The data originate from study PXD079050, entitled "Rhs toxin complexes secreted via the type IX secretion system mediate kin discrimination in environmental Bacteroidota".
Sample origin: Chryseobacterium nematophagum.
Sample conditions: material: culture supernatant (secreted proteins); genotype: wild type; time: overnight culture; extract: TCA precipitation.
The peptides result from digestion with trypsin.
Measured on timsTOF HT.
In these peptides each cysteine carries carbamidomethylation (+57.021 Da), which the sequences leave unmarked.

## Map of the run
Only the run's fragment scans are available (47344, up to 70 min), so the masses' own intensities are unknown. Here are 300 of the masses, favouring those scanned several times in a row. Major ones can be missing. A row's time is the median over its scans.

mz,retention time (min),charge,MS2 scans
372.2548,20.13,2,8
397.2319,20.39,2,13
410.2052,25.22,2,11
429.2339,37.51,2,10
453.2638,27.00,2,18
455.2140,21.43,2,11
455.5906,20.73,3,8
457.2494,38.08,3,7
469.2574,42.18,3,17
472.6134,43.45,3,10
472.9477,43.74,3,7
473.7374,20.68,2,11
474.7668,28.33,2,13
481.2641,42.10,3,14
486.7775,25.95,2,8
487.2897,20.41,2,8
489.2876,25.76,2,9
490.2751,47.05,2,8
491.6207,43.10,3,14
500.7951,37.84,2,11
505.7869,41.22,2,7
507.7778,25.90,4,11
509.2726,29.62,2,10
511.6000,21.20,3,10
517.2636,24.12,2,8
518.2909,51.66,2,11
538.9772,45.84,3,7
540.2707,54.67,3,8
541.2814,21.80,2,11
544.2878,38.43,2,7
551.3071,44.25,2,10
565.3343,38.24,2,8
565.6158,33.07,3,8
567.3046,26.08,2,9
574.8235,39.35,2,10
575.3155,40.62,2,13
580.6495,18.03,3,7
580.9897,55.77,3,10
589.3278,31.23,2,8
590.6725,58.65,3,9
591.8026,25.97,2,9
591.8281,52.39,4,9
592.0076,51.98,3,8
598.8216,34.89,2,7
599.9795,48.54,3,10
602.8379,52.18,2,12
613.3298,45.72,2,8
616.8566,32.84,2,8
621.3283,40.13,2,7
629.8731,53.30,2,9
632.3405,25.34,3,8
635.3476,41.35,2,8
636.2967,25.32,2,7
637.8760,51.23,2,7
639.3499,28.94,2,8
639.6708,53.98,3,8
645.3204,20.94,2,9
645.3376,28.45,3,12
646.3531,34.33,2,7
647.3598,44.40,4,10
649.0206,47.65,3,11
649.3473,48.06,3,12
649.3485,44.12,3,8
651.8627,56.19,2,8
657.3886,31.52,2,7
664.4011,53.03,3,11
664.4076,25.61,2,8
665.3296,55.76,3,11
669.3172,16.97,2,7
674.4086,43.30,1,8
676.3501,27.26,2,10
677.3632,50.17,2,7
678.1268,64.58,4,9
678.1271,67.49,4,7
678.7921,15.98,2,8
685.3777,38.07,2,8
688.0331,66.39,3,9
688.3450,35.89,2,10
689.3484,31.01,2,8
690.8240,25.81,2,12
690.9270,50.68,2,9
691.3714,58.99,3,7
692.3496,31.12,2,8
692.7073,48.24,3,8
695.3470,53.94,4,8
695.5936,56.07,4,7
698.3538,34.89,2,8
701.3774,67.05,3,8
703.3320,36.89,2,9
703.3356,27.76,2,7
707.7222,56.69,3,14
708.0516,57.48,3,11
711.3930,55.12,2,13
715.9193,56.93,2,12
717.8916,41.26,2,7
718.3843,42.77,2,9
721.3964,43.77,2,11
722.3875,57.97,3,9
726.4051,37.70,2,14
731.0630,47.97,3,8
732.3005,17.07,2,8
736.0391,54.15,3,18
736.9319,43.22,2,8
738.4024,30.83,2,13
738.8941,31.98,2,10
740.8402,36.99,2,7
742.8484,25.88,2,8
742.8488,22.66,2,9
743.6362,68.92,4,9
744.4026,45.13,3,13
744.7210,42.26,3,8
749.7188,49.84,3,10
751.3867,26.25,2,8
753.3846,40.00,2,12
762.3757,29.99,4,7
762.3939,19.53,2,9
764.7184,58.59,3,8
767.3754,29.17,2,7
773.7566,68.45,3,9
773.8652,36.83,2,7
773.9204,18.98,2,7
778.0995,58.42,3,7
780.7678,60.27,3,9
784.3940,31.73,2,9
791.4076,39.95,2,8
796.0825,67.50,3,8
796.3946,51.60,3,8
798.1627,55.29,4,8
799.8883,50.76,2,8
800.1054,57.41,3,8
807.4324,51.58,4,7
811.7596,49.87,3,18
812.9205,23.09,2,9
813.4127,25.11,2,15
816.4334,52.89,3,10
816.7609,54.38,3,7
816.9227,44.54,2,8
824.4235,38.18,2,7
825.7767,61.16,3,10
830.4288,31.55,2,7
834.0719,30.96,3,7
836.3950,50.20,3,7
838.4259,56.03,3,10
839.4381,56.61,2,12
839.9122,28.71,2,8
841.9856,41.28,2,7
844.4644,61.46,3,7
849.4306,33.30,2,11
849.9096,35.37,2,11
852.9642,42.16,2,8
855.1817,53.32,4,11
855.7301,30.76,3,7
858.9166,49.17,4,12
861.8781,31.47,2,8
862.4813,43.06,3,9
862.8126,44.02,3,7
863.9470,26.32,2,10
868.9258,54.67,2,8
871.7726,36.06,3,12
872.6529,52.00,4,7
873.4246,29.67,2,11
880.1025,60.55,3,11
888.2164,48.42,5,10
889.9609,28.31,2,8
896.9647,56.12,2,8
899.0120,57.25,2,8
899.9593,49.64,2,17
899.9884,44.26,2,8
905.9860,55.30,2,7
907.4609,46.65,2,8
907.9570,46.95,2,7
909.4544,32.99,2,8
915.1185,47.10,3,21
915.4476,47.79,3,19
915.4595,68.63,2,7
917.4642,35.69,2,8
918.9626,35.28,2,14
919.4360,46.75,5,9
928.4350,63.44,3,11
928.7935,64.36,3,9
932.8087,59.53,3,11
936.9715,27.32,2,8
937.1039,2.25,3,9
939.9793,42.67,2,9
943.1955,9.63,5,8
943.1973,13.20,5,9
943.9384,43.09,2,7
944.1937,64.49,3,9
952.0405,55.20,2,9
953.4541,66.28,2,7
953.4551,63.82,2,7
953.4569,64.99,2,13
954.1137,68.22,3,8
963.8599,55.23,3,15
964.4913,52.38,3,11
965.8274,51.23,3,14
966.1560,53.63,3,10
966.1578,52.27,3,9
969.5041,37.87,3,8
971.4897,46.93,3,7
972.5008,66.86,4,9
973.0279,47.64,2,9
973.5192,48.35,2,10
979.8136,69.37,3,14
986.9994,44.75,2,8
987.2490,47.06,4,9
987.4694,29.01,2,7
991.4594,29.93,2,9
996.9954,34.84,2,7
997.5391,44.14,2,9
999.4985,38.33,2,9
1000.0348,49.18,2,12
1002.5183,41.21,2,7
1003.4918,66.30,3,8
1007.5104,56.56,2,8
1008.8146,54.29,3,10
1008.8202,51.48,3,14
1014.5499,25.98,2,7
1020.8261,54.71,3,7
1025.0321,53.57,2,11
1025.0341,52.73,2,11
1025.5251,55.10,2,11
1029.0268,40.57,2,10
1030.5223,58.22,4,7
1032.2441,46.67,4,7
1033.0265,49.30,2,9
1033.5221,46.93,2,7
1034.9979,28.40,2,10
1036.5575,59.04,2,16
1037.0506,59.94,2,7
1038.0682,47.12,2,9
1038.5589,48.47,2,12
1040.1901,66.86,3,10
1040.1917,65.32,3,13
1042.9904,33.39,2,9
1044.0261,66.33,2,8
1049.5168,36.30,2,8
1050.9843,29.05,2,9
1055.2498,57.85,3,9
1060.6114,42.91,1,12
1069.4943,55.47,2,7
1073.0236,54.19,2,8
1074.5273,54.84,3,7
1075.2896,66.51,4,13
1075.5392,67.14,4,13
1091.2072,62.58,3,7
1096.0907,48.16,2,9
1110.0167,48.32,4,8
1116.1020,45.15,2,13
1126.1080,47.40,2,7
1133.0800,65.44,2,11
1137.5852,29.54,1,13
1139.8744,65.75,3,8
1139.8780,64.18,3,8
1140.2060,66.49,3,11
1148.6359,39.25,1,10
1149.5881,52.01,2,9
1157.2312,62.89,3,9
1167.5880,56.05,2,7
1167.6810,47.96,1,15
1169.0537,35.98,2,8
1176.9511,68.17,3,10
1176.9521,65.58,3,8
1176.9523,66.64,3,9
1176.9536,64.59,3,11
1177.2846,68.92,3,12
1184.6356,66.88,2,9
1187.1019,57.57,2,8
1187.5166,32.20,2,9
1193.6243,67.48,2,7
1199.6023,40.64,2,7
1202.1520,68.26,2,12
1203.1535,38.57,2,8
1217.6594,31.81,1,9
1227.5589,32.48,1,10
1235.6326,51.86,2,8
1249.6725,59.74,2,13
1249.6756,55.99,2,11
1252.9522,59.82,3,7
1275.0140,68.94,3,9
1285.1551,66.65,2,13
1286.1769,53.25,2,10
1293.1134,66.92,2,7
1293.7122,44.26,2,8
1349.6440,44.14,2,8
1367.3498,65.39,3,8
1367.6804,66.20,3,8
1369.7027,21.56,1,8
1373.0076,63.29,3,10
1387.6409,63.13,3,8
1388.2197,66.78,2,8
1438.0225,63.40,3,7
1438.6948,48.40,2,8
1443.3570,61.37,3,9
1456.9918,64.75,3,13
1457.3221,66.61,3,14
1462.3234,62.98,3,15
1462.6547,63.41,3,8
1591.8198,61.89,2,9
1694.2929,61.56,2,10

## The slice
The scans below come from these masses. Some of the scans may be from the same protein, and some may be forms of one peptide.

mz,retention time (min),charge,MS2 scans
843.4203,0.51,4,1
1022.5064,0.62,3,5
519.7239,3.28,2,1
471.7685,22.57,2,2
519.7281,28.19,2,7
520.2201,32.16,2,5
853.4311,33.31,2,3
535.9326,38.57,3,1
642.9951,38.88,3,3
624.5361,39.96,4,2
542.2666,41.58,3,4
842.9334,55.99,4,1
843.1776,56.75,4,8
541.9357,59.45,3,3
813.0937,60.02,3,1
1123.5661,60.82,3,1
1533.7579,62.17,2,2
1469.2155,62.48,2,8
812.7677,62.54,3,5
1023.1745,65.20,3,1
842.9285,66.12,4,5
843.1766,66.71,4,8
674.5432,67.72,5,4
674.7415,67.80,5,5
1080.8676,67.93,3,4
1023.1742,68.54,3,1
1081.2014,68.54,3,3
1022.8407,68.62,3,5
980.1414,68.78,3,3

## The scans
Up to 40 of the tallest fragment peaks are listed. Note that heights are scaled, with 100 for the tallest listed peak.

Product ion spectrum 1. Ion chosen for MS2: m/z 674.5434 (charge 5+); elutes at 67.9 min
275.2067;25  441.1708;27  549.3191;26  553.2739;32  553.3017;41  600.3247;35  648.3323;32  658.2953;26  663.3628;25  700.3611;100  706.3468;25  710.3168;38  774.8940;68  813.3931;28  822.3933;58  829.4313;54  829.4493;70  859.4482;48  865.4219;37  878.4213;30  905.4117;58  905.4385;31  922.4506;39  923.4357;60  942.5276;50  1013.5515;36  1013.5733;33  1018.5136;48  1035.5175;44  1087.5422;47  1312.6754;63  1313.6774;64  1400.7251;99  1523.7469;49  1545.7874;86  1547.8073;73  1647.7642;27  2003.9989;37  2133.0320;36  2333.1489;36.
Assignments: y12²⁺ = 700.3611, y6 = 829.4493, y11+i = 1313.6774, y11 = 1312.6754, b8 = 923.4357, b7 = 822.3933, y7 = 942.5276, b14 = 1523.7469, b9-H2O = 1018.5136, y4 = 553.3017, y18 = 2003.9989, y21 = 2333.1489, y19 = 2133.0320, y8 = 1013.5733, b10-H2O²⁺ = 553.2739, y11-NH3²⁺ = 648.3323, b8-H2O = 905.4385, b6-NH3 = 658.2953, y2 = 275.2067
Peptide call: FREAGNFTISLEGTEGLFSNGQAIYLYDKK (0.90)
From: T9SS C-terminal target domain-containing protein (D1632_04965, A0A3M7LFJ5)

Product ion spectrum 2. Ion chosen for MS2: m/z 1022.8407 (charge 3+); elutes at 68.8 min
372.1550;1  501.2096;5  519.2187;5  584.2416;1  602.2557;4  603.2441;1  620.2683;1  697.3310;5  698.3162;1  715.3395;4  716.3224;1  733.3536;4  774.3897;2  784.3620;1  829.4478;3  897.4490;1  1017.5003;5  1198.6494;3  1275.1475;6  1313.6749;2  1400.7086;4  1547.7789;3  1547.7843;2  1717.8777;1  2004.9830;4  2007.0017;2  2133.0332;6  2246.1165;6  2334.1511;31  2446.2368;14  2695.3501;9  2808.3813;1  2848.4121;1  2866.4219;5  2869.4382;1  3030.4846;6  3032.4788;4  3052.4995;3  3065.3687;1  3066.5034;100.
Assignments: parent = 3066.5034, y21 = 2334.1511, y24 = 2695.3501, b5-H2O = 501.2096, y26 = 2866.4219, b5 = 519.2187, b6-H2O = 602.2557, b7 = 733.3536, y12 = 1400.7086, b7-H2O = 715.3395, y18 = 2004.9830, y13 = 1547.7789, y10 = 1198.6494, y6 = 829.4478, y11 = 1313.6749, y13²⁺ = 774.3897, b6 = 620.2683, y15 = 1717.8777, b6-NH3 = 603.2441, b4 = 372.1550, b7-NH3 = 716.3224, y26-H2O = 2848.4121
Peptide call: EAGNFTISLEGTEGLFSN(deam)GQAIYLYDKK (0.90)
From: T9SS C-terminal target domain-containing protein (D1632_04965, A0A3M7LFJ5)

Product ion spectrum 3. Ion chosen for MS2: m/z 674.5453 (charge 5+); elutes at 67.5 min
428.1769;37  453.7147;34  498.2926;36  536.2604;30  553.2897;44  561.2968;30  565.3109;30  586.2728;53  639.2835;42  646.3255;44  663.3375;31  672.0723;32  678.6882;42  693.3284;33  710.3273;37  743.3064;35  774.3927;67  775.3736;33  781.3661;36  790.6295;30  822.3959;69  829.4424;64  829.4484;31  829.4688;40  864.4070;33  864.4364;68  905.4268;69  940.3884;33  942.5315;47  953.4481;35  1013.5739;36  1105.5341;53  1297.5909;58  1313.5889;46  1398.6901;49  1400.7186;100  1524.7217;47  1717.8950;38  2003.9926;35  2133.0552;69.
The same precursor as scan 1 and at about the same time. Recurring here: scan 1's b7, y4, y6, y7, y8, y18 and y19.
Assignments: y19 = 2133.0552, b7 = 822.3959, b8-H2O = 905.4268, y6 = 829.4424, b10-H2O = 1105.5341, y7 = 942.5315, y28-NH3²⁺ = 1524.7217, y4 = 553.2897, y8 = 1013.5739, y18 = 2003.9926, b8-NH3²⁺ = 453.7147
Peptide call: FREAGNFTISLEGTEGLFSNGQAIYLYDKK (0.60)
From: T9SS C-terminal target domain-containing protein (D1632_04965, A0A3M7LFJ5), if the peptide is right

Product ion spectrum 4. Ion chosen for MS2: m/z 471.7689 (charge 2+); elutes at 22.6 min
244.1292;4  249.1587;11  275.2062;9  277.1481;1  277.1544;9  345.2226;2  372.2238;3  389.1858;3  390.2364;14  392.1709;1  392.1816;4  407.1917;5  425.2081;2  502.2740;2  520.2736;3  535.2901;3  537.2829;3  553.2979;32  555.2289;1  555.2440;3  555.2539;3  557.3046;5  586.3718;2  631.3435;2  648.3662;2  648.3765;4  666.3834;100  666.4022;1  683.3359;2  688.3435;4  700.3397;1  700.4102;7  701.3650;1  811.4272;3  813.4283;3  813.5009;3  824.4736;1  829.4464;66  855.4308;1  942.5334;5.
Assignments: y5 = 666.3834, y6 = 829.4464, b4 = 553.2979, b3 = 390.2364, a2 = 249.1587, y2 = 275.2062, b2 = 277.1544, int. YDK = 407.1917, y5-H2O = 648.3765, int. DK = 244.1292, int. LYD = 392.1816, b4-H2O = 535.2901, int. LYDK = 520.2736, y6-H2O = 811.4272, int. YLYD = 555.2440, b3-H2O = 372.2238
Peptide call: IYLYDKK (0.98)
From: T9SS C-terminal target domain-containing protein (D1632_04965, A0A3M7LFJ5)

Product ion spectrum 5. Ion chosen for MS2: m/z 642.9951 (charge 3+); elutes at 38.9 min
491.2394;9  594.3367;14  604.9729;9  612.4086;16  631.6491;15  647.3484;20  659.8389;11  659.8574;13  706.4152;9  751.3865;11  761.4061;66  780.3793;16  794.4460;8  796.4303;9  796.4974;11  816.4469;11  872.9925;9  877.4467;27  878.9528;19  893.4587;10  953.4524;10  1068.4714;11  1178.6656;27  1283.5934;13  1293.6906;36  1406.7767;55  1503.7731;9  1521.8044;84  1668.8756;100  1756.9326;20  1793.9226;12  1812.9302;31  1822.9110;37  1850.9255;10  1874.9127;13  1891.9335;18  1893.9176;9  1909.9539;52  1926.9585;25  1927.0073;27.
Assignments: y14 = 1668.8756, y13 = 1521.8044, y13²⁺ = 761.4061, y12 = 1406.7767, y11 = 1293.6906, y16 = 1812.9302, y10 = 1178.6656, parent = 1926.9585, y11²⁺ = 647.3484, y5 = 594.3367, y7 = 794.4460
Peptide call: NGSFDIDDRISLGSKFR (0.99)
From: T9SS C-terminal target domain-containing protein (D1632_04965, A0A3M7LFJ5)

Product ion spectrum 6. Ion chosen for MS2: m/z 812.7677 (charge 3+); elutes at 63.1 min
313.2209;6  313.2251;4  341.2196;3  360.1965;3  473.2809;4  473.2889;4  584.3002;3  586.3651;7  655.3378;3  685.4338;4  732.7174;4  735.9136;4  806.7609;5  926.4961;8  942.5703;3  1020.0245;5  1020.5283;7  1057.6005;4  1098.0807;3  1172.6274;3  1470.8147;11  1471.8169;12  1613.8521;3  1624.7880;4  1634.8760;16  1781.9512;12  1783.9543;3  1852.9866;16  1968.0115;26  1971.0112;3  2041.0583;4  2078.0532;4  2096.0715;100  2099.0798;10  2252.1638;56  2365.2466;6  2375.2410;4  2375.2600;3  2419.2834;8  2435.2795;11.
Assignments: y19 = 2096.0715, y21 = 2252.1638, y17 = 1968.0115, y14 = 1634.8760, y16 = 1852.9866, y15 = 1781.9512, y13 = 1471.8169, y5 = 586.3651, y18²⁺+i = 1020.5283, y22 = 2365.2466, parent-H2O³⁺ = 806.7609, y18²⁺ = 1020.0245, y6 = 685.4338, a4 = 313.2251, y9 = 1057.6005, y19-H2O = 2078.0532, y4 = 473.2809, b7 = 584.3002, y20²⁺ = 1098.0807, b4 = 341.2196, b8 = 655.3378, y10 = 1172.6274, y8 = 942.5703, y3 = 360.1965
Peptide call: ALGVGADAFYSLVDN(deam)EKVIIQGR (0.99)
From: T9SS C-terminal target domain-containing protein (D1632_04965, A0A3M7LFJ5)

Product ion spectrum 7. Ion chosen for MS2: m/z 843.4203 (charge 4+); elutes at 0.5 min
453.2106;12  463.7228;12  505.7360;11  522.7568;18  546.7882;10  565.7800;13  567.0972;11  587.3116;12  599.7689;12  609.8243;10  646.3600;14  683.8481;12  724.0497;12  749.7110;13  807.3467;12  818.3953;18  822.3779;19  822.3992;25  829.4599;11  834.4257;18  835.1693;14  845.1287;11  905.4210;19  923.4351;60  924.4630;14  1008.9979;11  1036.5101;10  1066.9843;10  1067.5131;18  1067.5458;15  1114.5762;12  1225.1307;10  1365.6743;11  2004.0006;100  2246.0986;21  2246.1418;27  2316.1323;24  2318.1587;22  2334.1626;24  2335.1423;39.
Assignments: b8 = 923.4351, b7 = 822.3992, y21 = 2334.1626, y21-H2O = 2316.1323, b8-H2O = 905.4210, b15-NH3²⁺ = 818.3953, y19²⁺ = 1067.5131, y20³⁺ = 749.7110, b8-H2O²⁺ = 453.2106, y6 = 829.4599, b12 = 1365.6743, b11-H2O²⁺ = 609.8243, b9 = 1036.5101
Peptide call: FREAGNFTISLEGTEGLFSN(deam)GQAIYLYDKK as its M+1 isotope (0.40) / FREAGNFTISLEGTEGLFSN(deam)GQ(deam)AIYLYDKK (0.10)
From: T9SS C-terminal target domain-containing protein (D1632_04965, A0A3M7LFJ5), if the peptide is right

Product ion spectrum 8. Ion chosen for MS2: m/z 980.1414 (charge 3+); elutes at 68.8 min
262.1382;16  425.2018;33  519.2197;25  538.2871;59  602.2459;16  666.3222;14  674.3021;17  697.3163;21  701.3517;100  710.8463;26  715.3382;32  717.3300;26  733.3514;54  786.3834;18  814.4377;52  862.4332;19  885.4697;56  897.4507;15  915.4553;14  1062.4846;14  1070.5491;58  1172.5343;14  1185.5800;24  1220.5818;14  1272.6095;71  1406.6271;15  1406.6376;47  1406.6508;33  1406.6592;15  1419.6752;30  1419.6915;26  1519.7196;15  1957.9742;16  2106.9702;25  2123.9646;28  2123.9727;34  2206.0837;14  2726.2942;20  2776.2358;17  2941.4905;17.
Compared with scan 2, this peptide measures about 128.10 Da lighter. Shared peaks include that scan's b5 and b7. Shifted by that mass: that scan's y6 to 701.3517 (y5 here), y10 to 1070.5491 (y9 here), y11 to 1185.5800 (y10 here), y12 to 1272.6095 (y11 here), y13 to 1419.6752 (y12 here).
Assignments: y5 = 701.3517, y11 = 1272.6095, y4 = 538.2871, y9 = 1070.5491, y7 = 885.4697, b7 = 733.3514, y6 = 814.4377, b14 = 1406.6376, y3 = 425.2018, b7-H2O = 715.3382, y12 = 1419.6752, b5 = 519.2197, b21-H2O = 2106.9702, y10 = 1185.5800, y14-H2O²⁺ = 786.3834, y2 = 262.1382, b15 = 1519.7196, b12 = 1220.5818, y20 = 2206.0837, b9-H2O = 915.4553
Peptide call: EAGNFTISLEGTEGLFSN(deam)GQAIYLYDK (0.98)
From: T9SS C-terminal target domain-containing protein (D1632_04965, A0A3M7LFJ5)

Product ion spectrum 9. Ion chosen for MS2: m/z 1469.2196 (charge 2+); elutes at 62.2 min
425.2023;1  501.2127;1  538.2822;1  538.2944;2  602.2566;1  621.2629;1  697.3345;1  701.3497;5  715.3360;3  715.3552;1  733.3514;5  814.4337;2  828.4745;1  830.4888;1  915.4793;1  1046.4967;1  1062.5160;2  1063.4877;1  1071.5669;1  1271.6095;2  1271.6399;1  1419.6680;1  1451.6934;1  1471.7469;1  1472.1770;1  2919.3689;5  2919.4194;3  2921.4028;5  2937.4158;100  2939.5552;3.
Relative to scan 8, this peptide measures about 0.98 Da lighter. The peaks in common include that scan's b7, y3, y4, y5 and y6.
Assignments: parent = 2937.4158, y5 = 701.3497, b7 = 733.3514, b7-H2O = 715.3360, b10 = 1062.5160, y6 = 814.4337, y4 = 538.2822, b6-H2O = 602.2566, y3 = 425.2023, b5-H2O = 501.2127
Peptide call: EAGNFTISLEGTEGLFSNGQAIYLYDK (0.90)
From: T9SS C-terminal target domain-containing protein (D1632_04965, A0A3M7LFJ5)

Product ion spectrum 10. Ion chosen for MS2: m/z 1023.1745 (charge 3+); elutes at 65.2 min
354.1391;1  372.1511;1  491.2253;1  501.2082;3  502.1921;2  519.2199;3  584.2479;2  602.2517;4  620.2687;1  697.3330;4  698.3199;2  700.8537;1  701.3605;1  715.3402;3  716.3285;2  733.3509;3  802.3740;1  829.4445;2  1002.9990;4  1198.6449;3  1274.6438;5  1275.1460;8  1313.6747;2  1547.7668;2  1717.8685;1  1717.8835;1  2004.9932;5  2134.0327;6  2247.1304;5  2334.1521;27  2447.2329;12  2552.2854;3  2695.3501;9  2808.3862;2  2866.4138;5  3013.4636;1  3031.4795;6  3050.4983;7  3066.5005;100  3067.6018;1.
Assignments: parent = 3066.5005, y21 = 2334.1521, y22 = 2447.2329, y24 = 2695.3501, y23²⁺+i = 1275.1460, y19 = 2134.0327, y20 = 2247.1304, y18 = 2004.9932, y26 = 2866.4138, y23²⁺ = 1274.6438, b6-H2O = 602.2517, y18²⁺ = 1002.9990, y10 = 1198.6449, b7-H2O = 715.3402, b5-H2O = 501.2082, b7 = 733.3509, b5 = 519.2199, y11 = 1313.6747, y13 = 1547.7668, y6 = 829.4445, b7-NH3 = 716.3285, b5-NH3 = 502.1921, y12²⁺+i = 701.3605, b6 = 620.2687, b4-H2O = 354.1391, b8-H2O = 802.3740, a5 = 491.2253, b4 = 372.1511, y12²⁺ = 700.8537, y15 = 1717.8835
Peptide call: EAGNFTISLEGTEGLFSN(deam)GQAIYLYDKK as its M+1 isotope (0.90)
From: T9SS C-terminal target domain-containing protein (D1632_04965, A0A3M7LFJ5)

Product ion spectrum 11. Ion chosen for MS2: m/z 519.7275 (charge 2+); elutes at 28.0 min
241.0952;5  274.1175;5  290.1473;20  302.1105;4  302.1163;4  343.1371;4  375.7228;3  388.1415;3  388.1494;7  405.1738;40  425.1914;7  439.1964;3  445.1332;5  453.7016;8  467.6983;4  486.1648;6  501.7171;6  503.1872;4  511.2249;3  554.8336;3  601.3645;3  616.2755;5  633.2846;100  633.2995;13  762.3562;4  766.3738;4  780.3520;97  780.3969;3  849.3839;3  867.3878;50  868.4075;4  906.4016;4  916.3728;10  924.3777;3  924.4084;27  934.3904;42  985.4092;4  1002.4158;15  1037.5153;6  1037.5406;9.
Against scan 5, this peptide measures about 888.52 Da lighter. Shifted by that mass: that scan's y10 to 290.1473 (y2 here), y11 to 405.1738 (y3 here), y13 to 633.2846 (y5 here), y14 to 780.3520 (y6 here), y16 to 924.4084 (y8 here).
Assignments: y5 = 633.2846, y6 = 780.3520, y7 = 867.3878, y3 = 405.1738, y8 = 924.4084, y2 = 290.1473, y8-H2O²⁺ = 453.7016, y7-H2O²⁺ = 425.1914, y3-NH3 = 388.1494, b6-H2O = 616.2755, b3-H2O = 241.0952, b5-H2O = 503.1872, y8-H2O = 906.4016, y7-H2O = 849.3839
Peptide call: NGSFDIDDR (0.99)
From: T9SS C-terminal target domain-containing protein (D1632_04965, A0A3M7LFJ5)

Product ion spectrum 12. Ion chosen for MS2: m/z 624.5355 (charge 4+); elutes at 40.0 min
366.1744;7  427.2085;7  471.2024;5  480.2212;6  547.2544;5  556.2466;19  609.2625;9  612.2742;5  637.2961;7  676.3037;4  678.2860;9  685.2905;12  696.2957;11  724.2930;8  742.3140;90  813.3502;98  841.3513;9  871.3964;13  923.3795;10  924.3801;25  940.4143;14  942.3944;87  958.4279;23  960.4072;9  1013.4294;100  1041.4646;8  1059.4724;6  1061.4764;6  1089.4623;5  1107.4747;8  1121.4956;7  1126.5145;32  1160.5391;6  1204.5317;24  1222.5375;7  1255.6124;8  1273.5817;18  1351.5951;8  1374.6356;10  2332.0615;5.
Assignments: y9 = 1013.4294, y7 = 813.3502, y6 = 742.3140, y8 = 942.3944, y10 = 1126.5145, y8-H2O = 924.3801, b10-H2O = 1204.5317, b8 = 958.4279, y4 = 556.2466, y11 = 1273.5817, b8-H2O = 940.4143, b7 = 871.3964, y5 = 685.2905, y12 = 1374.6356, b11-H2O = 1351.5951, b10 = 1222.5375, b9 = 1121.4956, y3 = 427.2085, y11²⁺ = 637.2961, y18²⁺ = 1059.4724, int. DLHN = 480.2212, b8-NH3²⁺ = 471.2024, y20 = 2332.0615, b11-H2O²⁺ = 676.3037
Peptide call: YVDLHNESYTFLAEAGEEHDR (0.99)
From: T9SS C-terminal target domain-containing protein (D1632_04965, A0A3M7LFJ5)

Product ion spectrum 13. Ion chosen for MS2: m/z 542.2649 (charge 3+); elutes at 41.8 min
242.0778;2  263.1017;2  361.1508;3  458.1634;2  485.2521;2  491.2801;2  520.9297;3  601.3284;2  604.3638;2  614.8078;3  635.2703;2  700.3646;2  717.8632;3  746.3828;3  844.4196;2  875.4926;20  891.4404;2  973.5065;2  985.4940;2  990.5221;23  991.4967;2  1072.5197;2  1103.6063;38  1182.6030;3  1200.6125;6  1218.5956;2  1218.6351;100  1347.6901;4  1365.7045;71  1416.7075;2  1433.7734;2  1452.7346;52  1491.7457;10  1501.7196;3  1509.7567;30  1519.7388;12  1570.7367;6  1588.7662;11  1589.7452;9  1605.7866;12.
Assignments: y11 = 1218.6351, y12 = 1365.7045, y13 = 1452.7346, y10 = 1103.6063, y14 = 1509.7567, y9 = 990.5221, y8 = 875.4926, y14-H2O = 1491.7457, y11-H2O = 1200.6125, y12-H2O = 1347.6901, y14-H2O²⁺ = 746.3828, y13-H2O²⁺ = 717.8632, y5 = 491.2801, y6 = 604.3638, b3-H2O = 242.0778, int. FD = 263.1017, b6 = 635.2703
Peptide call: N(deam)GSFDIDDRISLGSK (0.95)
From: T9SS C-terminal target domain-containing protein (D1632_04965, A0A3M7LFJ5)

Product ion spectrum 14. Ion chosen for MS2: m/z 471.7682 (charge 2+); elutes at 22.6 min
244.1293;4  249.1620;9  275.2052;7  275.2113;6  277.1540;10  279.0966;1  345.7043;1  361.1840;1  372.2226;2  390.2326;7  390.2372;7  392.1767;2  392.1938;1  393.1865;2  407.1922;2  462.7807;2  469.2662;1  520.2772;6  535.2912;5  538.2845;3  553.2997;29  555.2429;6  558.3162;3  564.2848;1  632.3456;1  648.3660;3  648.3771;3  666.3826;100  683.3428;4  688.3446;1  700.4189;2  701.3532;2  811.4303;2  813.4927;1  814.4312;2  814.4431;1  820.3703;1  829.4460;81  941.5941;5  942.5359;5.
Same precursor as scan 4 and at about the same time. The peaks in common include that scan's b2, b3, b4, y2, y5 and y6.
Assignments: y5 = 666.3826, y6 = 829.4460, b4 = 553.2997, b2 = 277.1540, a2 = 249.1620, b3 = 390.2372, y3 = 390.2326, y2 = 275.2052, int. YLYD = 555.2429, int. LYDK = 520.2772, b4-H2O = 535.2912, int. DK = 244.1293, int. LYD = 392.1767, y6-H2O = 811.4303, b3-H2O = 372.2226, int. YDK = 407.1922, int. YD = 279.0966
Peptide call: IYLYDKK (0.98)
From: T9SS C-terminal target domain-containing protein (D1632_04965, A0A3M7LFJ5)

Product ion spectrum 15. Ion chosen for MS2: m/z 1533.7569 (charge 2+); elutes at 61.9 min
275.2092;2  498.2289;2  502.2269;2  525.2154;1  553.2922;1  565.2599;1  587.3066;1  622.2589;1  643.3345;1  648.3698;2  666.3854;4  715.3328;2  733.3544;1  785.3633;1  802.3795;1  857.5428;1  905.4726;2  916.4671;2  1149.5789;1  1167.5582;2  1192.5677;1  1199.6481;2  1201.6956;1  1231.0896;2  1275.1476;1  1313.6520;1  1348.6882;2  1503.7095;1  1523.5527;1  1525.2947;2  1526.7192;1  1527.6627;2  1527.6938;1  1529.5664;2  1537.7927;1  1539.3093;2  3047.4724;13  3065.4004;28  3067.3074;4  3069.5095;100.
Assignments: y5 = 666.3854, y5-H2O = 648.3698, y10 = 1199.6481, y21²⁺ = 1167.5582, y2 = 275.2092, b7-H2O = 715.3328, b8-H2O = 802.3795, b7 = 733.3544, y11 = 1313.6520, y4 = 553.2922
Peptide call: EAGNFTISLEGTEGLFSNGQ(deam)AIYLYDKK (0.30) / EAGNFTISLEGTEGLFSNGQAIYLYDKK as its M+1 isotope (0.20) / EAGNFTISLEGTEGLFSN(deam)GQAIYLYDKK (0.10)
From: T9SS C-terminal target domain-containing protein (D1632_04965, A0A3M7LFJ5), if the peptide is right

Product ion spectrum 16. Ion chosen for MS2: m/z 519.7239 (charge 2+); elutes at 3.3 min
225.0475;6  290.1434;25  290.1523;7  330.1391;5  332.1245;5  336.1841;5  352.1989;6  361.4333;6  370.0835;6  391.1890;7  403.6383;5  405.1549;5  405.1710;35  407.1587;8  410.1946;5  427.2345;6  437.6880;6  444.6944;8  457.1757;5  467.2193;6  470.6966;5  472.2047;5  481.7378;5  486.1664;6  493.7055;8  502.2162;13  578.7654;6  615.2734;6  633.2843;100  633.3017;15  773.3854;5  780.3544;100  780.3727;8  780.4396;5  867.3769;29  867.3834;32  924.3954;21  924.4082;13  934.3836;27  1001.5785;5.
The same precursor as scan 11, but 25 min earlier. The peaks in common include that scan's y2, y3, y5, y6, y7 and y8.
Assignments: y6 = 780.3544, y5 = 633.2843, y3 = 405.1710, y7 = 867.3834, y2 = 290.1434, y8 = 924.4082, int. GSFD = 407.1587, y5-H2O = 615.2734
Peptide call: NGSFDIDDR (0.90)
From: T9SS C-terminal target domain-containing protein (D1632_04965, A0A3M7LFJ5)

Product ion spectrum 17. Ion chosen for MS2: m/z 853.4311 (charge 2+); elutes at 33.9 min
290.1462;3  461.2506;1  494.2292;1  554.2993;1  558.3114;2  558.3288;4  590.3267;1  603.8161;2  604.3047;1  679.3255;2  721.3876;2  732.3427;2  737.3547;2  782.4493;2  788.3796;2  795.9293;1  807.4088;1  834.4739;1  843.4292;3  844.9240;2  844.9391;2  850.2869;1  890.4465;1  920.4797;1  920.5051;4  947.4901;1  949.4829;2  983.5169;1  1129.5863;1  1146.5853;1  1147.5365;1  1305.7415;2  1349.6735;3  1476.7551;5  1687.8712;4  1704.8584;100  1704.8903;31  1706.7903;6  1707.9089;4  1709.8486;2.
Assignments: y2 = 290.1462, b7 = 782.4493, parent-NH3²⁺ = 844.9240
Peptide call: VIIQGRN(deam)GSFDIDDR (0.30) / VIIQ(deam)GRNGSFDIDDR (0.15)
From: T9SS C-terminal target domain-containing protein (D1632_04965, A0A3M7LFJ5), if the peptide is right

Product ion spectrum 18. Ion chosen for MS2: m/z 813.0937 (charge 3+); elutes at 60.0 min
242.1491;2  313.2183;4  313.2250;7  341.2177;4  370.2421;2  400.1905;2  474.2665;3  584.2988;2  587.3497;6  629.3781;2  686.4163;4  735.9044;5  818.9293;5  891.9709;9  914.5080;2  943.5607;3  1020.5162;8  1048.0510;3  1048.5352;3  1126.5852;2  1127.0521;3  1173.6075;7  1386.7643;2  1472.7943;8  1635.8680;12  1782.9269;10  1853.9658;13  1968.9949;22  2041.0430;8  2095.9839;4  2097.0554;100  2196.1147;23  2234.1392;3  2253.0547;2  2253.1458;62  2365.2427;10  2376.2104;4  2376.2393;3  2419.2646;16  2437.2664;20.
Relative to scan 6, the neutral mass is about 0.98 Da heavier. Recurring here: scan 6's b4 and b7. Shifted by that mass: that scan's y4 to 474.2665, y5 to 587.3497, y6 to 686.4163, y8 to 943.5607, y10 to 1173.6075.
Assignments: y19 = 2097.0554, y21 = 2253.1458, y20 = 2196.1147, y17 = 1968.9949, parent = 2437.2664, y16 = 1853.9658, y14 = 1635.8680, y15 = 1782.9269, y15²⁺ = 891.9709, y13 = 1472.7943, y18²⁺ = 1020.5162, a4 = 313.2250, y10 = 1173.6075, y5 = 587.3497, y6 = 686.4163, b4 = 341.2177, y8 = 943.5607, y4 = 474.2665, b3 = 242.1491, b7 = 584.2988
Peptide call: ALGVGADAFYSLVDN(deam)EKVIIQ(deam)GR (0.98)
From: T9SS C-terminal target domain-containing protein (D1632_04965, A0A3M7LFJ5)

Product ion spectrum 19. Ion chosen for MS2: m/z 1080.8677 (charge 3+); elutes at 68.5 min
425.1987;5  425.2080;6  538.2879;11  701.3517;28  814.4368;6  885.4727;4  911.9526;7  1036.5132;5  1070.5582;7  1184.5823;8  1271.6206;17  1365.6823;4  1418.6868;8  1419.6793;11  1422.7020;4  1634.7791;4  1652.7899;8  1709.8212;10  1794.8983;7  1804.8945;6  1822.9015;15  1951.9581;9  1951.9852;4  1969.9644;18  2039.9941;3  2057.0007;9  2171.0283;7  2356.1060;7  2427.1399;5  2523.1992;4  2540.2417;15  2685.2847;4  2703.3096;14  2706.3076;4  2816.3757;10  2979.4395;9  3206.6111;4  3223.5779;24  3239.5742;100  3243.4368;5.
Relative to scan 1, this peptide measures about 128.10 Da lighter. Shifted by that mass: scan 1's y4 to 425.1987 (y3 here), y6 to 701.3517 (y5 here), y7 to 814.4368 (y6 here), y8 to 885.4727 (y7 here), y11 to 1184.5823 (y10 here).
Assignments: y5 = 701.3517, b18 = 1969.9644, y11 = 1271.6206, b17 = 1822.9015, b24 = 2540.2417, b25 = 2703.3096, y12+i = 1419.6793, y4 = 538.2879, b16 = 1709.8212, b26 = 2816.3757, b19 = 2057.0007, b18-H2O = 1951.9581, b27 = 2979.4395, b15 = 1652.7899, y12 = 1418.6868, y10 = 1184.5823, y9 = 1070.5582, b22 = 2356.1060, b20 = 2171.0283, b17²⁺ = 911.9526, a17 = 1794.8983, b17-H2O = 1804.8945, y6 = 814.4368, b23 = 2427.1399, b9 = 1036.5132, y3 = 425.1987, b12 = 1365.6823, b25-H2O = 2685.2847, b24-NH3 = 2523.1992, b13 = 1422.7020, b15-H2O = 1634.7791, y7 = 885.4727, b19-NH3 = 2039.9941
Peptide call: FREAGNFTISLEGTEGLFSNGQAIYLYDK (0.99)
From: T9SS C-terminal target domain-containing protein (D1632_04965, A0A3M7LFJ5)

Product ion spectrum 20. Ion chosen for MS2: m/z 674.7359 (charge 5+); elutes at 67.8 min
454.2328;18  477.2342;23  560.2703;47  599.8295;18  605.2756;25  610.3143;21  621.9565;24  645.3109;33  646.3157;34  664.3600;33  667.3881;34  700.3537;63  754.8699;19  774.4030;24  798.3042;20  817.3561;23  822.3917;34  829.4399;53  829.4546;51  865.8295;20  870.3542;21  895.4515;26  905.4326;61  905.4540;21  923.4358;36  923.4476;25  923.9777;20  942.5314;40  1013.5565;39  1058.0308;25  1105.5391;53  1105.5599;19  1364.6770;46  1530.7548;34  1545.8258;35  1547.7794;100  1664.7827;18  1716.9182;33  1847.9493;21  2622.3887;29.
Relative to scan 1, this peptide measures about 0.96 Da heavier. Recurring here: scan 1's b7, b8, y6, y7 and y8.
Assignments: y13 = 1547.7794, b8-H2O = 905.4326, y6 = 829.4399, b10-H2O = 1105.5391, y7 = 942.5314, y8 = 1013.5565, b8 = 923.4358, b7 = 822.3917, y13-NH3 = 1530.7548, y13²⁺ = 774.4030, b11-NH3²⁺ = 610.3143, y16²⁺ = 923.9777, y10²⁺ = 599.8295
Peptide call: FREAGNFTISLEGTEGLFSN(deam)GQAIYLYDKK (0.80)
From: T9SS C-terminal target domain-containing protein (D1632_04965, A0A3M7LFJ5), if the peptide is right

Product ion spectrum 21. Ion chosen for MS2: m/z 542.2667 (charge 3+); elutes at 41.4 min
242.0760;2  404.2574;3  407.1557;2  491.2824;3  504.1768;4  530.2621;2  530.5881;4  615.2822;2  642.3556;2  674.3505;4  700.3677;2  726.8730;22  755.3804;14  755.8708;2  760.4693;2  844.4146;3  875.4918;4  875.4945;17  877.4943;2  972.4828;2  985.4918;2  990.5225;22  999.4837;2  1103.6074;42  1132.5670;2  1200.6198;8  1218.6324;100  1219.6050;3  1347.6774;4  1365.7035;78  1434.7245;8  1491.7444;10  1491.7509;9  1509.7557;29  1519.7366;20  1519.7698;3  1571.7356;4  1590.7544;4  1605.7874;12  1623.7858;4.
The same precursor as scan 13 and at about the same time. The peaks in common include scan 13's y5, y8, y9, y10, y11, y12 and y14.
Assignments: y11 = 1218.6324, y12 = 1365.7035, y10 = 1103.6074, y14 = 1509.7557, y13²⁺ = 726.8730, y9 = 990.5225, y8 = 875.4945, y14²⁺ = 755.3804, y14-H2O = 1491.7444, y11-H2O = 1200.6198, y13-H2O = 1434.7245, b5-H2O = 504.1768, y12-H2O²⁺ = 674.3505, y5 = 491.2824, b3-H2O = 242.0760, b4 = 407.1557, y7 = 760.4693
Peptide call: N(deam)GSFDIDDRISLGSK (0.98)
From: T9SS C-terminal target domain-containing protein (D1632_04965, A0A3M7LFJ5)

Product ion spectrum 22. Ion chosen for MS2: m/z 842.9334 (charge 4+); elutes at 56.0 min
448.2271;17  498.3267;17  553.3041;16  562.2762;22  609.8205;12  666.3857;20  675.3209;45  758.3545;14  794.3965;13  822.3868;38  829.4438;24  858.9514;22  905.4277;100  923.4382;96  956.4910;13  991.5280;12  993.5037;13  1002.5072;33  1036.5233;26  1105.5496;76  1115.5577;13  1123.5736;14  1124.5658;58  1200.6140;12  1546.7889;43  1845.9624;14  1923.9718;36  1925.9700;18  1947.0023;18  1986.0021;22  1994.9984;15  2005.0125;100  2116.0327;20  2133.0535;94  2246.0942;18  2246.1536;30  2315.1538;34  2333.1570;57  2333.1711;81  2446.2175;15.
Same neutral mass as scan 1, at another charge, but 12 min earlier. Recurring here: scan 1's b7, b8, y4, y6, y19 and y21.
Assignments: b8-H2O = 905.4277, b8 = 923.4382, y19 = 2133.0535, y21 = 2333.1711, b10-H2O = 1105.5496, b6 = 675.3209, y13 = 1546.7889, b7 = 822.3868, y21-H2O = 2315.1538, y18²⁺ = 1002.5072, y20 = 2246.1536, b9 = 1036.5233, y6 = 829.4438, b10²⁺ = 562.2762, y18-H2O = 1986.0021, y15²⁺ = 858.9514, y5 = 666.3857, y19-NH3 = 2116.0327, y17 = 1947.0023, y4 = 553.3041, y22 = 2446.2175, y16 = 1845.9624, b10 = 1123.5736, y18-H2O²⁺ = 993.5037, a7 = 794.3965, b11-H2O²⁺ = 609.8205
Peptide call: FREAGNFTISLEGTEGLFSNGQAIYLYDKK (0.90)
From: T9SS C-terminal target domain-containing protein (D1632_04965, A0A3M7LFJ5)

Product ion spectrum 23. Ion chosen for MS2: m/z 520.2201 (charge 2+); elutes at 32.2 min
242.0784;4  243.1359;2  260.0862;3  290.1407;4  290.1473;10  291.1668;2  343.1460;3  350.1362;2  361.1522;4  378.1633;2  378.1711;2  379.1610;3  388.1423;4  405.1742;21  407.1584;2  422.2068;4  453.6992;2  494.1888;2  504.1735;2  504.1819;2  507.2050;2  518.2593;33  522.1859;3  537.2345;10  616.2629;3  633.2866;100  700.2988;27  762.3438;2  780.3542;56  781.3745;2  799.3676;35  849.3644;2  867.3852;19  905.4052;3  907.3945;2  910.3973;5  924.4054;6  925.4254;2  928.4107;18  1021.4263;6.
Compared with scan 11, the neutral mass is about 0.99 Da heavier. The peaks in common include that scan's y2, y3, y5, y6, y7 and y8.
Assignments: y5 = 633.2866, y6 = 780.3542, y4 = 518.2593, y3 = 405.1742, y7 = 867.3852, y2 = 290.1473, y8 = 924.4054, b3-H2O = 242.0784, b5 = 522.1859, a4 = 379.1610, b3 = 260.0862, y5-NH3 = 616.2629, y8-H2O²⁺ = 453.6992, b5-H2O = 504.1735, b4 = 407.1584, y6-H2O = 762.3438, int. SFD = 350.1362, a5 = 494.1888
Peptide call: N(deam)GSFDIDDR (0.99)
From: T9SS C-terminal target domain-containing protein (D1632_04965, A0A3M7LFJ5)

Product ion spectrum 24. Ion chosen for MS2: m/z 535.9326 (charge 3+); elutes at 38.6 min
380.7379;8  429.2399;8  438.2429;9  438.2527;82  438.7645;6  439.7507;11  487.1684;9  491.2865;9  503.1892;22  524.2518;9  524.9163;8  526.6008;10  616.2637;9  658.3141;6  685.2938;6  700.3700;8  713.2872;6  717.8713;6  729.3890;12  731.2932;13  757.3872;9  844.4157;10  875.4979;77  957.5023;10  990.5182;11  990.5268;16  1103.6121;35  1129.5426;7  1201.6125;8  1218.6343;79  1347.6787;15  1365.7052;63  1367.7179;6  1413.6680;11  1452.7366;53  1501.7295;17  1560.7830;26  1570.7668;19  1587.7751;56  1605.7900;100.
Compared with scan 13, the neutral mass is about 19.00 Da lighter. Recurring here: that scan's y5, y8, y9, y10, y11 and y12. Shifted by that mass: scan 13's b6 to 616.2637.
Assignments: parent = 1605.7900, y8²⁺ = 438.2527, y11 = 1218.6343, y8 = 875.4979, y12 = 1365.7052, y10 = 1103.6121, b5 = 503.1892, y12-H2O = 1347.6787, b7 = 731.2932, y9 = 990.5182, b6 = 616.2637, y5 = 491.2865, y8-H2O²⁺ = 429.2399, y11-NH3 = 1201.6125, y7²⁺ = 380.7379, b12²⁺ = 658.3141, b7-H2O = 713.2872, y13²⁺ = 717.8713
Peptide call: NGS(-h2o)FDIDDRISLGSK (0.80)
From: T9SS C-terminal target domain-containing protein (D1632_04965, A0A3M7LFJ5), if the peptide is right

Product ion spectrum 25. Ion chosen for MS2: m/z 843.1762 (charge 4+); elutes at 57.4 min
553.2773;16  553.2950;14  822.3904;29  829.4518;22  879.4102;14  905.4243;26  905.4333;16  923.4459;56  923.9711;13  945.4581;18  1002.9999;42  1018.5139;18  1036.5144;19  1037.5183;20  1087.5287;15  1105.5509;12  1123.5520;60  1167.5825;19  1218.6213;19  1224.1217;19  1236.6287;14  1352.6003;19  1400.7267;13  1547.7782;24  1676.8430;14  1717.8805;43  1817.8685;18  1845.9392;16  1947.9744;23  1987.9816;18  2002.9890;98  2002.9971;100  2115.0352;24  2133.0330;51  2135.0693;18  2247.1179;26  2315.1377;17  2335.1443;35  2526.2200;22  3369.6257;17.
Relative to scan 22, the neutral mass is about 0.97 Da heavier. Shared peaks include scan 22's b7, b8, b9, b10, y4 and y6. Moved by the same mass, divided by the ion's charge: scan 22's y13 to 1547.7782, y17 to 1947.9744, y18²⁺ to 1002.9999, y20 to 2247.1179.
Assignments: b10 = 1123.5520, b8 = 923.4459, y15 = 1717.8805, y18²⁺ = 1002.9999, b7 = 822.3904, y20 = 2247.1179, b8-H2O = 905.4243, y13 = 1547.7782, y17 = 1947.9744, y6 = 829.4518, b9+i = 1037.5183, b9 = 1036.5144, y21²⁺ = 1167.5825, b11-H2O = 1218.6213, y22²⁺ = 1224.1217, b9-H2O = 1018.5139, y18-NH3 = 1987.9816, b10-H2O²⁺ = 553.2773, y4 = 553.2950, b11 = 1236.6287, y16²⁺ = 923.9711, b10-H2O = 1105.5509
Peptide call: FREAGNFTISLEGTEGLFSN(deam)GQAIYLYDKK (0.65) / FREAGNFTISLEGTEGLFSNGQ(deam)AIYLYDKK (0.20)
From: T9SS C-terminal target domain-containing protein (D1632_04965, A0A3M7LFJ5)

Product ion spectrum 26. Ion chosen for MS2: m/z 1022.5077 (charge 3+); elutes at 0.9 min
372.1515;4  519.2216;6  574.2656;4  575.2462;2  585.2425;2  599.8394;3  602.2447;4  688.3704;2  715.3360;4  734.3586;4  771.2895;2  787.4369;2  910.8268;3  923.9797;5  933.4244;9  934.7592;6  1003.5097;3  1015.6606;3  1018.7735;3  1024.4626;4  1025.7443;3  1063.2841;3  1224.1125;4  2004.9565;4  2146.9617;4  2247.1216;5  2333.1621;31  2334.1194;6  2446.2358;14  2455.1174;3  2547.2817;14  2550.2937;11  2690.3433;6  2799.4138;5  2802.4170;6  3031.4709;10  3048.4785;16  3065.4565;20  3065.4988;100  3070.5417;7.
Against scan 2, this peptide measures about 1.00 Da lighter. Shared peaks include that scan's b4 and b5. Moved by the same mass: that scan's y21 to 2333.1621.
Assignments: parent = 3065.4988, y21 = 2333.1621, y22 = 2446.2358, y23 = 2547.2817, b5 = 519.2216, b7-H2O = 715.3360, b4 = 372.1515
Peptide call: EAGNFTISLEGTEGLFSNGQAIYLYDKK (0.60)
From: T9SS C-terminal target domain-containing protein (D1632_04965, A0A3M7LFJ5), if the peptide is right

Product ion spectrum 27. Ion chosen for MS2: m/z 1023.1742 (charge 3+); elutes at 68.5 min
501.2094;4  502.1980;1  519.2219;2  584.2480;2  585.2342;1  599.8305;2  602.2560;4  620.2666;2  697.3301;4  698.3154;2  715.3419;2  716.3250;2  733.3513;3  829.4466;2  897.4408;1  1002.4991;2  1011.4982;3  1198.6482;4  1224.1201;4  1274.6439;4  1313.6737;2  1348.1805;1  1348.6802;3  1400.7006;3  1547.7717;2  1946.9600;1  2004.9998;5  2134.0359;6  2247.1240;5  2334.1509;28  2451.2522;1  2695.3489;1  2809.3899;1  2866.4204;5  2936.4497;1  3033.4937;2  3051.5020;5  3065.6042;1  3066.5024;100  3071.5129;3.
Assignments: parent = 3066.5024, y21 = 2334.1509, y19 = 2134.0359, y18 = 2004.9998, y26 = 2866.4204, y20 = 2247.1240, y10 = 1198.6482, y23²⁺ = 1274.6439, b6-H2O = 602.2560, b5-H2O = 501.2094, y22²⁺ = 1224.1201, b7 = 733.3513, y12 = 1400.7006, y24²⁺+i = 1348.6802, y13 = 1547.7717, y10²⁺ = 599.8305, b5 = 519.2219, b7-NH3 = 716.3250, y6 = 829.4466, b7-H2O = 715.3419, y11 = 1313.6737, b6 = 620.2666, y24 = 2695.3489, y24²⁺ = 1348.1805, b5-NH3 = 502.1980, y25 = 2809.3899
Peptide call: EAGNFTISLEGTEGLFSN(deam)GQAIYLYDKK as its M+1 isotope (0.90)
From: T9SS C-terminal target domain-containing protein (D1632_04965, A0A3M7LFJ5)

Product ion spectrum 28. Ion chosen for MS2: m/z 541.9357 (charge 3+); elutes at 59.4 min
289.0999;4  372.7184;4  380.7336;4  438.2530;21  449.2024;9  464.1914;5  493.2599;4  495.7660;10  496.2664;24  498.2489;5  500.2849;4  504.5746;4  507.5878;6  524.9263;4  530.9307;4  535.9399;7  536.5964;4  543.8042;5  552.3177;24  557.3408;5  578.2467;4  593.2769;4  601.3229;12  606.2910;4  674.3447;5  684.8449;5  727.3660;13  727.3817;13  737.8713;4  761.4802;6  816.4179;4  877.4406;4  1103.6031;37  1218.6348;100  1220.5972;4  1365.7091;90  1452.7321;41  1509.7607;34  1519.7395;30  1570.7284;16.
Compared with scan 13, this peptide measures about 0.99 Da lighter. Recurring here: scan 13's y10, y11, y12, y13 and y14.
Assignments: y11 = 1218.6348, y12 = 1365.7091, y13 = 1452.7321, y10 = 1103.6031, y14 = 1509.7607, y8²⁺ = 438.2530, y9²⁺ = 495.7660, parent-H2O³⁺ = 535.9399, y12-H2O²⁺ = 674.3447, y7²⁺ = 380.7336
Peptide call: NGSFDIDDRISLGSK (0.99)
From: T9SS C-terminal target domain-containing protein (D1632_04965, A0A3M7LFJ5)

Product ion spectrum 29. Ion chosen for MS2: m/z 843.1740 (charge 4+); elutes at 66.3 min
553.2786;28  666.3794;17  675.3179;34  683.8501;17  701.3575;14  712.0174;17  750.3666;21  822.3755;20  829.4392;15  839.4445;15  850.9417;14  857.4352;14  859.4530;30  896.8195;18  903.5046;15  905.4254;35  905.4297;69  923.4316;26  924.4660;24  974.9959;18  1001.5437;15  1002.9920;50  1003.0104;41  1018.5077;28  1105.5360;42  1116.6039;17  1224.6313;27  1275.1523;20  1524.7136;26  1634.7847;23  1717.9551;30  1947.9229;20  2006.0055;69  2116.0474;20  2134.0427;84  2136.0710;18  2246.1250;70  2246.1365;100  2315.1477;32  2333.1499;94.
Against scan 22, the neutral mass is about 0.96 Da heavier. Shared peaks include scan 22's b6, b7, b8, y5 and y6. Moved by the same mass, divided by the ion's charge: that scan's y18²⁺ to 1002.9920, y19 to 2134.0427.
Assignments: y19 = 2134.0427, y18²⁺ = 1002.9920, b10-H2O = 1105.5360, b8-H2O = 905.4254, b6 = 675.3179, y15²⁺ = 859.4530, b10-H2O²⁺ = 553.2786, b9-H2O = 1018.5077, b8 = 923.4316, b15-H2O = 1634.7847, b7 = 822.3755, y19-H2O = 2116.0474, y5 = 666.3794, y19³⁺ = 712.0174, y6 = 829.4392, y15-NH3²⁺ = 850.9417
Peptide call: FREAGNFTISLEGTEGLFSN(deam)GQAIYLYDKK (0.55) / FREAGNFTISLEGTEGLFSNGQ(deam)AIYLYDKK (0.20)
From: T9SS C-terminal target domain-containing protein (D1632_04965, A0A3M7LFJ5), if the peptide is right

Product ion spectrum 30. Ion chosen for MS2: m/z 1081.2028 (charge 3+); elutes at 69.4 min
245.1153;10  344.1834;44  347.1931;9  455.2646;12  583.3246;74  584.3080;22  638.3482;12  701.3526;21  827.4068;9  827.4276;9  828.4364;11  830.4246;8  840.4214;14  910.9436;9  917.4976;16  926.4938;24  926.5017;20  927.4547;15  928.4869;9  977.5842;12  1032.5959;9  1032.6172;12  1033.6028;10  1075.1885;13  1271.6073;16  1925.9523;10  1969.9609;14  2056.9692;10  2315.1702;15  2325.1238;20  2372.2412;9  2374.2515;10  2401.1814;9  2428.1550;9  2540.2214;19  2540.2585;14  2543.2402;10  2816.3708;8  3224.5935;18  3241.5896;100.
Assignments: y5 = 701.3526, y11 = 1271.6073, b18 = 1969.9609, b24 = 2540.2585, parent-NH3³⁺ = 1075.1885, b19 = 2056.9692, y2-NH3 = 245.1153, y22-H2O = 2401.1814, b26 = 2816.3708
Peptide call: FREAGNFTISLEGTEGLFSNGQAIYLYDK as its M+1 isotope (0.40)
From: T9SS C-terminal target domain-containing protein (D1632_04965, A0A3M7LFJ5), if the peptide is right

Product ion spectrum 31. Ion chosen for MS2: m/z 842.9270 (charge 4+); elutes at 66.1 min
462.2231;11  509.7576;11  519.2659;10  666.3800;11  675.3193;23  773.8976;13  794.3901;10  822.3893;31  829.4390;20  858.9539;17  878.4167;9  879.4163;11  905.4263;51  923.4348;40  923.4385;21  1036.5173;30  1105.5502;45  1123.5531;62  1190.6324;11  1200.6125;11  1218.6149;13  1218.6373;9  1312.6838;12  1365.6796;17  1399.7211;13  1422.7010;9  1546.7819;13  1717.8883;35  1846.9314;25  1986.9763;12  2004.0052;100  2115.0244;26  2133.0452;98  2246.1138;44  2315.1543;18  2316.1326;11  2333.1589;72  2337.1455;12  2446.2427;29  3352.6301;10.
The same neutral mass as scan 1, in a different charge state, but 2 min earlier. Shared peaks include that scan's b7, b8, y6, y11, y18, y19 and y21.
Assignments: y18 = 2004.0052, y19 = 2133.0452, y21 = 2333.1589, b10 = 1123.5531, b8-H2O = 905.4263, b10-H2O = 1105.5502, y20 = 2246.1138, b7 = 822.3893, b9 = 1036.5173, y22 = 2446.2427, y19-H2O = 2115.0244, b6 = 675.3193, b8 = 923.4385, y6 = 829.4390, y21-H2O = 2315.1543, b12 = 1365.6796, y15²⁺ = 858.9539, y13 = 1546.7819, y13²⁺ = 773.8976, y12 = 1399.7211, y18-NH3 = 1986.9763, y11 = 1312.6838, y21-NH3 = 2316.1326, y5 = 666.3800, b8²⁺ = 462.2231, b9-H2O²⁺ = 509.7576, a7 = 794.3901, b13 = 1422.7010, b11-H2O = 1218.6373
Peptide call: FREAGNFTISLEGTEGLFSNGQAIYLYDKK (0.90)
From: T9SS C-terminal target domain-containing protein (D1632_04965, A0A3M7LFJ5)

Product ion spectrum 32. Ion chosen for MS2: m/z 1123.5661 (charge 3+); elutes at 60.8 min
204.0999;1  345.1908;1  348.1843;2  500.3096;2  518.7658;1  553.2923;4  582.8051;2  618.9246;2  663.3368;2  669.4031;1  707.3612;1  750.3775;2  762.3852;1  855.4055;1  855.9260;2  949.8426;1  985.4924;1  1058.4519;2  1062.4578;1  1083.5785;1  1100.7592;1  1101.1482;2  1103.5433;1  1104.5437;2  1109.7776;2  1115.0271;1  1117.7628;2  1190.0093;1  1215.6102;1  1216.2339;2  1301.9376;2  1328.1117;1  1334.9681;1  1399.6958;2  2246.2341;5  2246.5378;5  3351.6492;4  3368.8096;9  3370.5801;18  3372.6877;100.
Assignments: y4 = 553.2923, y12 = 1399.6958, b18²⁺ = 985.4924, b16²⁺ = 855.4055, b9²⁺ = 518.7658, b14²⁺ = 762.3852
Peptide call: FREAGNFTISLEGTEGLFSNGQAIYLYDKK (0.60)
From: T9SS C-terminal target domain-containing protein (D1632_04965, A0A3M7LFJ5), if the peptide is right

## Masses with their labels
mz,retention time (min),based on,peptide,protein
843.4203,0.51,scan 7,FREAGNFTISLEGTEGLFSN(deam)GQAIYLYDKK as its M+1 isotope (only a guess),"T9SS C-terminal target domain-containing protein (A0A3M7LFJ5), if the peptide is right"
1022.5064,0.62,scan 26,EAGNFTISLEGTEGLFSNGQAIYLYDKK (uncertain),"T9SS C-terminal target domain-containing protein (A0A3M7LFJ5), if the peptide is right"
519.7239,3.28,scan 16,NGSFDIDDR,T9SS C-terminal target domain-containing protein (A0A3M7LFJ5)
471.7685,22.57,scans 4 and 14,IYLYDKK,T9SS C-terminal target domain-containing protein (A0A3M7LFJ5)
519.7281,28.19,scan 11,NGSFDIDDR,T9SS C-terminal target domain-containing protein (A0A3M7LFJ5)
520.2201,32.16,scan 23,N(deam)GSFDIDDR,T9SS C-terminal target domain-containing protein (A0A3M7LFJ5)
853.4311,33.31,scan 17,VIIQGRN(deam)GSFDIDDR (only a guess),"T9SS C-terminal target domain-containing protein (A0A3M7LFJ5), if the peptide is right"
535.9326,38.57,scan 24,NGS(-h2o)FDIDDRISLGSK (uncertain),"T9SS C-terminal target domain-containing protein (A0A3M7LFJ5), if the peptide is right"
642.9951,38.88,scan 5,NGSFDIDDRISLGSKFR,T9SS C-terminal target domain-containing protein (A0A3M7LFJ5)
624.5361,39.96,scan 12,YVDLHNESYTFLAEAGEEHDR,T9SS C-terminal target domain-containing protein (A0A3M7LFJ5)
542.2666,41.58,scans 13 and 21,N(deam)GSFDIDDRISLGSK,T9SS C-terminal target domain-containing protein (A0A3M7LFJ5)
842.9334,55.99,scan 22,FREAGNFTISLEGTEGLFSNGQAIYLYDKK,T9SS C-terminal target domain-containing protein (A0A3M7LFJ5)
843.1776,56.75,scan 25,FREAGNFTISLEGTEGLFSN(deam)GQAIYLYDKK (site uncertain),T9SS C-terminal target domain-containing protein (A0A3M7LFJ5)
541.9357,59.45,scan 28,NGSFDIDDRISLGSK,T9SS C-terminal target domain-containing protein (A0A3M7LFJ5)
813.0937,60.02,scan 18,ALGVGADAFYSLVDN(deam)EKVIIQ(deam)GR,T9SS C-terminal target domain-containing protein (A0A3M7LFJ5)
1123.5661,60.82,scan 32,FREAGNFTISLEGTEGLFSNGQAIYLYDKK (uncertain),"T9SS C-terminal target domain-containing protein (A0A3M7LFJ5), if the peptide is right"
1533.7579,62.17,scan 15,EAGNFTISLEGTEGLFSNGQ(deam)AIYLYDKK (only a guess),"T9SS C-terminal target domain-containing protein (A0A3M7LFJ5), if the peptide is right"
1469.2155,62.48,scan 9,EAGNFTISLEGTEGLFSNGQAIYLYDK,T9SS C-terminal target domain-containing protein (A0A3M7LFJ5)
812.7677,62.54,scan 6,ALGVGADAFYSLVDN(deam)EKVIIQGR,T9SS C-terminal target domain-containing protein (A0A3M7LFJ5)
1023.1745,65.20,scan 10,EAGNFTISLEGTEGLFSN(deam)GQAIYLYDKK as its M+1 isotope,T9SS C-terminal target domain-containing protein (A0A3M7LFJ5)
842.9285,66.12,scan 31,FREAGNFTISLEGTEGLFSNGQAIYLYDKK,T9SS C-terminal target domain-containing protein (A0A3M7LFJ5)
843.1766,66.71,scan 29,FREAGNFTISLEGTEGLFSN(deam)GQAIYLYDKK (uncertain),"T9SS C-terminal target domain-containing protein (A0A3M7LFJ5), if the peptide is right"
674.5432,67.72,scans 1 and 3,FREAGNFTISLEGTEGLFSNGQAIYLYDKK,T9SS C-terminal target domain-containing protein (A0A3M7LFJ5)
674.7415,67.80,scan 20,FREAGNFTISLEGTEGLFSN(deam)GQAIYLYDKK (uncertain),"T9SS C-terminal target domain-containing protein (A0A3M7LFJ5), if the peptide is right"
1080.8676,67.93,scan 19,FREAGNFTISLEGTEGLFSNGQAIYLYDK,T9SS C-terminal target domain-containing protein (A0A3M7LFJ5)
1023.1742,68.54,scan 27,EAGNFTISLEGTEGLFSN(deam)GQAIYLYDKK as its M+1 isotope,T9SS C-terminal target domain-containing protein (A0A3M7LFJ5)
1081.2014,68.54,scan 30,FREAGNFTISLEGTEGLFSNGQAIYLYDK as its M+1 isotope (only a guess),"T9SS C-terminal target domain-containing protein (A0A3M7LFJ5), if the peptide is right"
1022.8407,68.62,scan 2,EAGNFTISLEGTEGLFSN(deam)GQAIYLYDKK,T9SS C-terminal target domain-containing protein (A0A3M7LFJ5)
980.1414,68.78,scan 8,EAGNFTISLEGTEGLFSN(deam)GQAIYLYDK,T9SS C-terminal target domain-containing protein (A0A3M7LFJ5)

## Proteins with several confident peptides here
- Scans 1, 2, 4, 5, 6, 8, 9, 10, 11, 12, 13, 14, 16, 18, 19, 21, 22, 23, 25, 27, 28 and 31: 10 peptides of T9SS C-terminal target domain-containing protein (D1632_04965, A0A3M7LFJ5). These scans cover residues 624-691 and 695-715 of its 806 residues. Scans 3, 7, 15, 17, 20, 24, 26, 29, 30 and 32 may belong here too.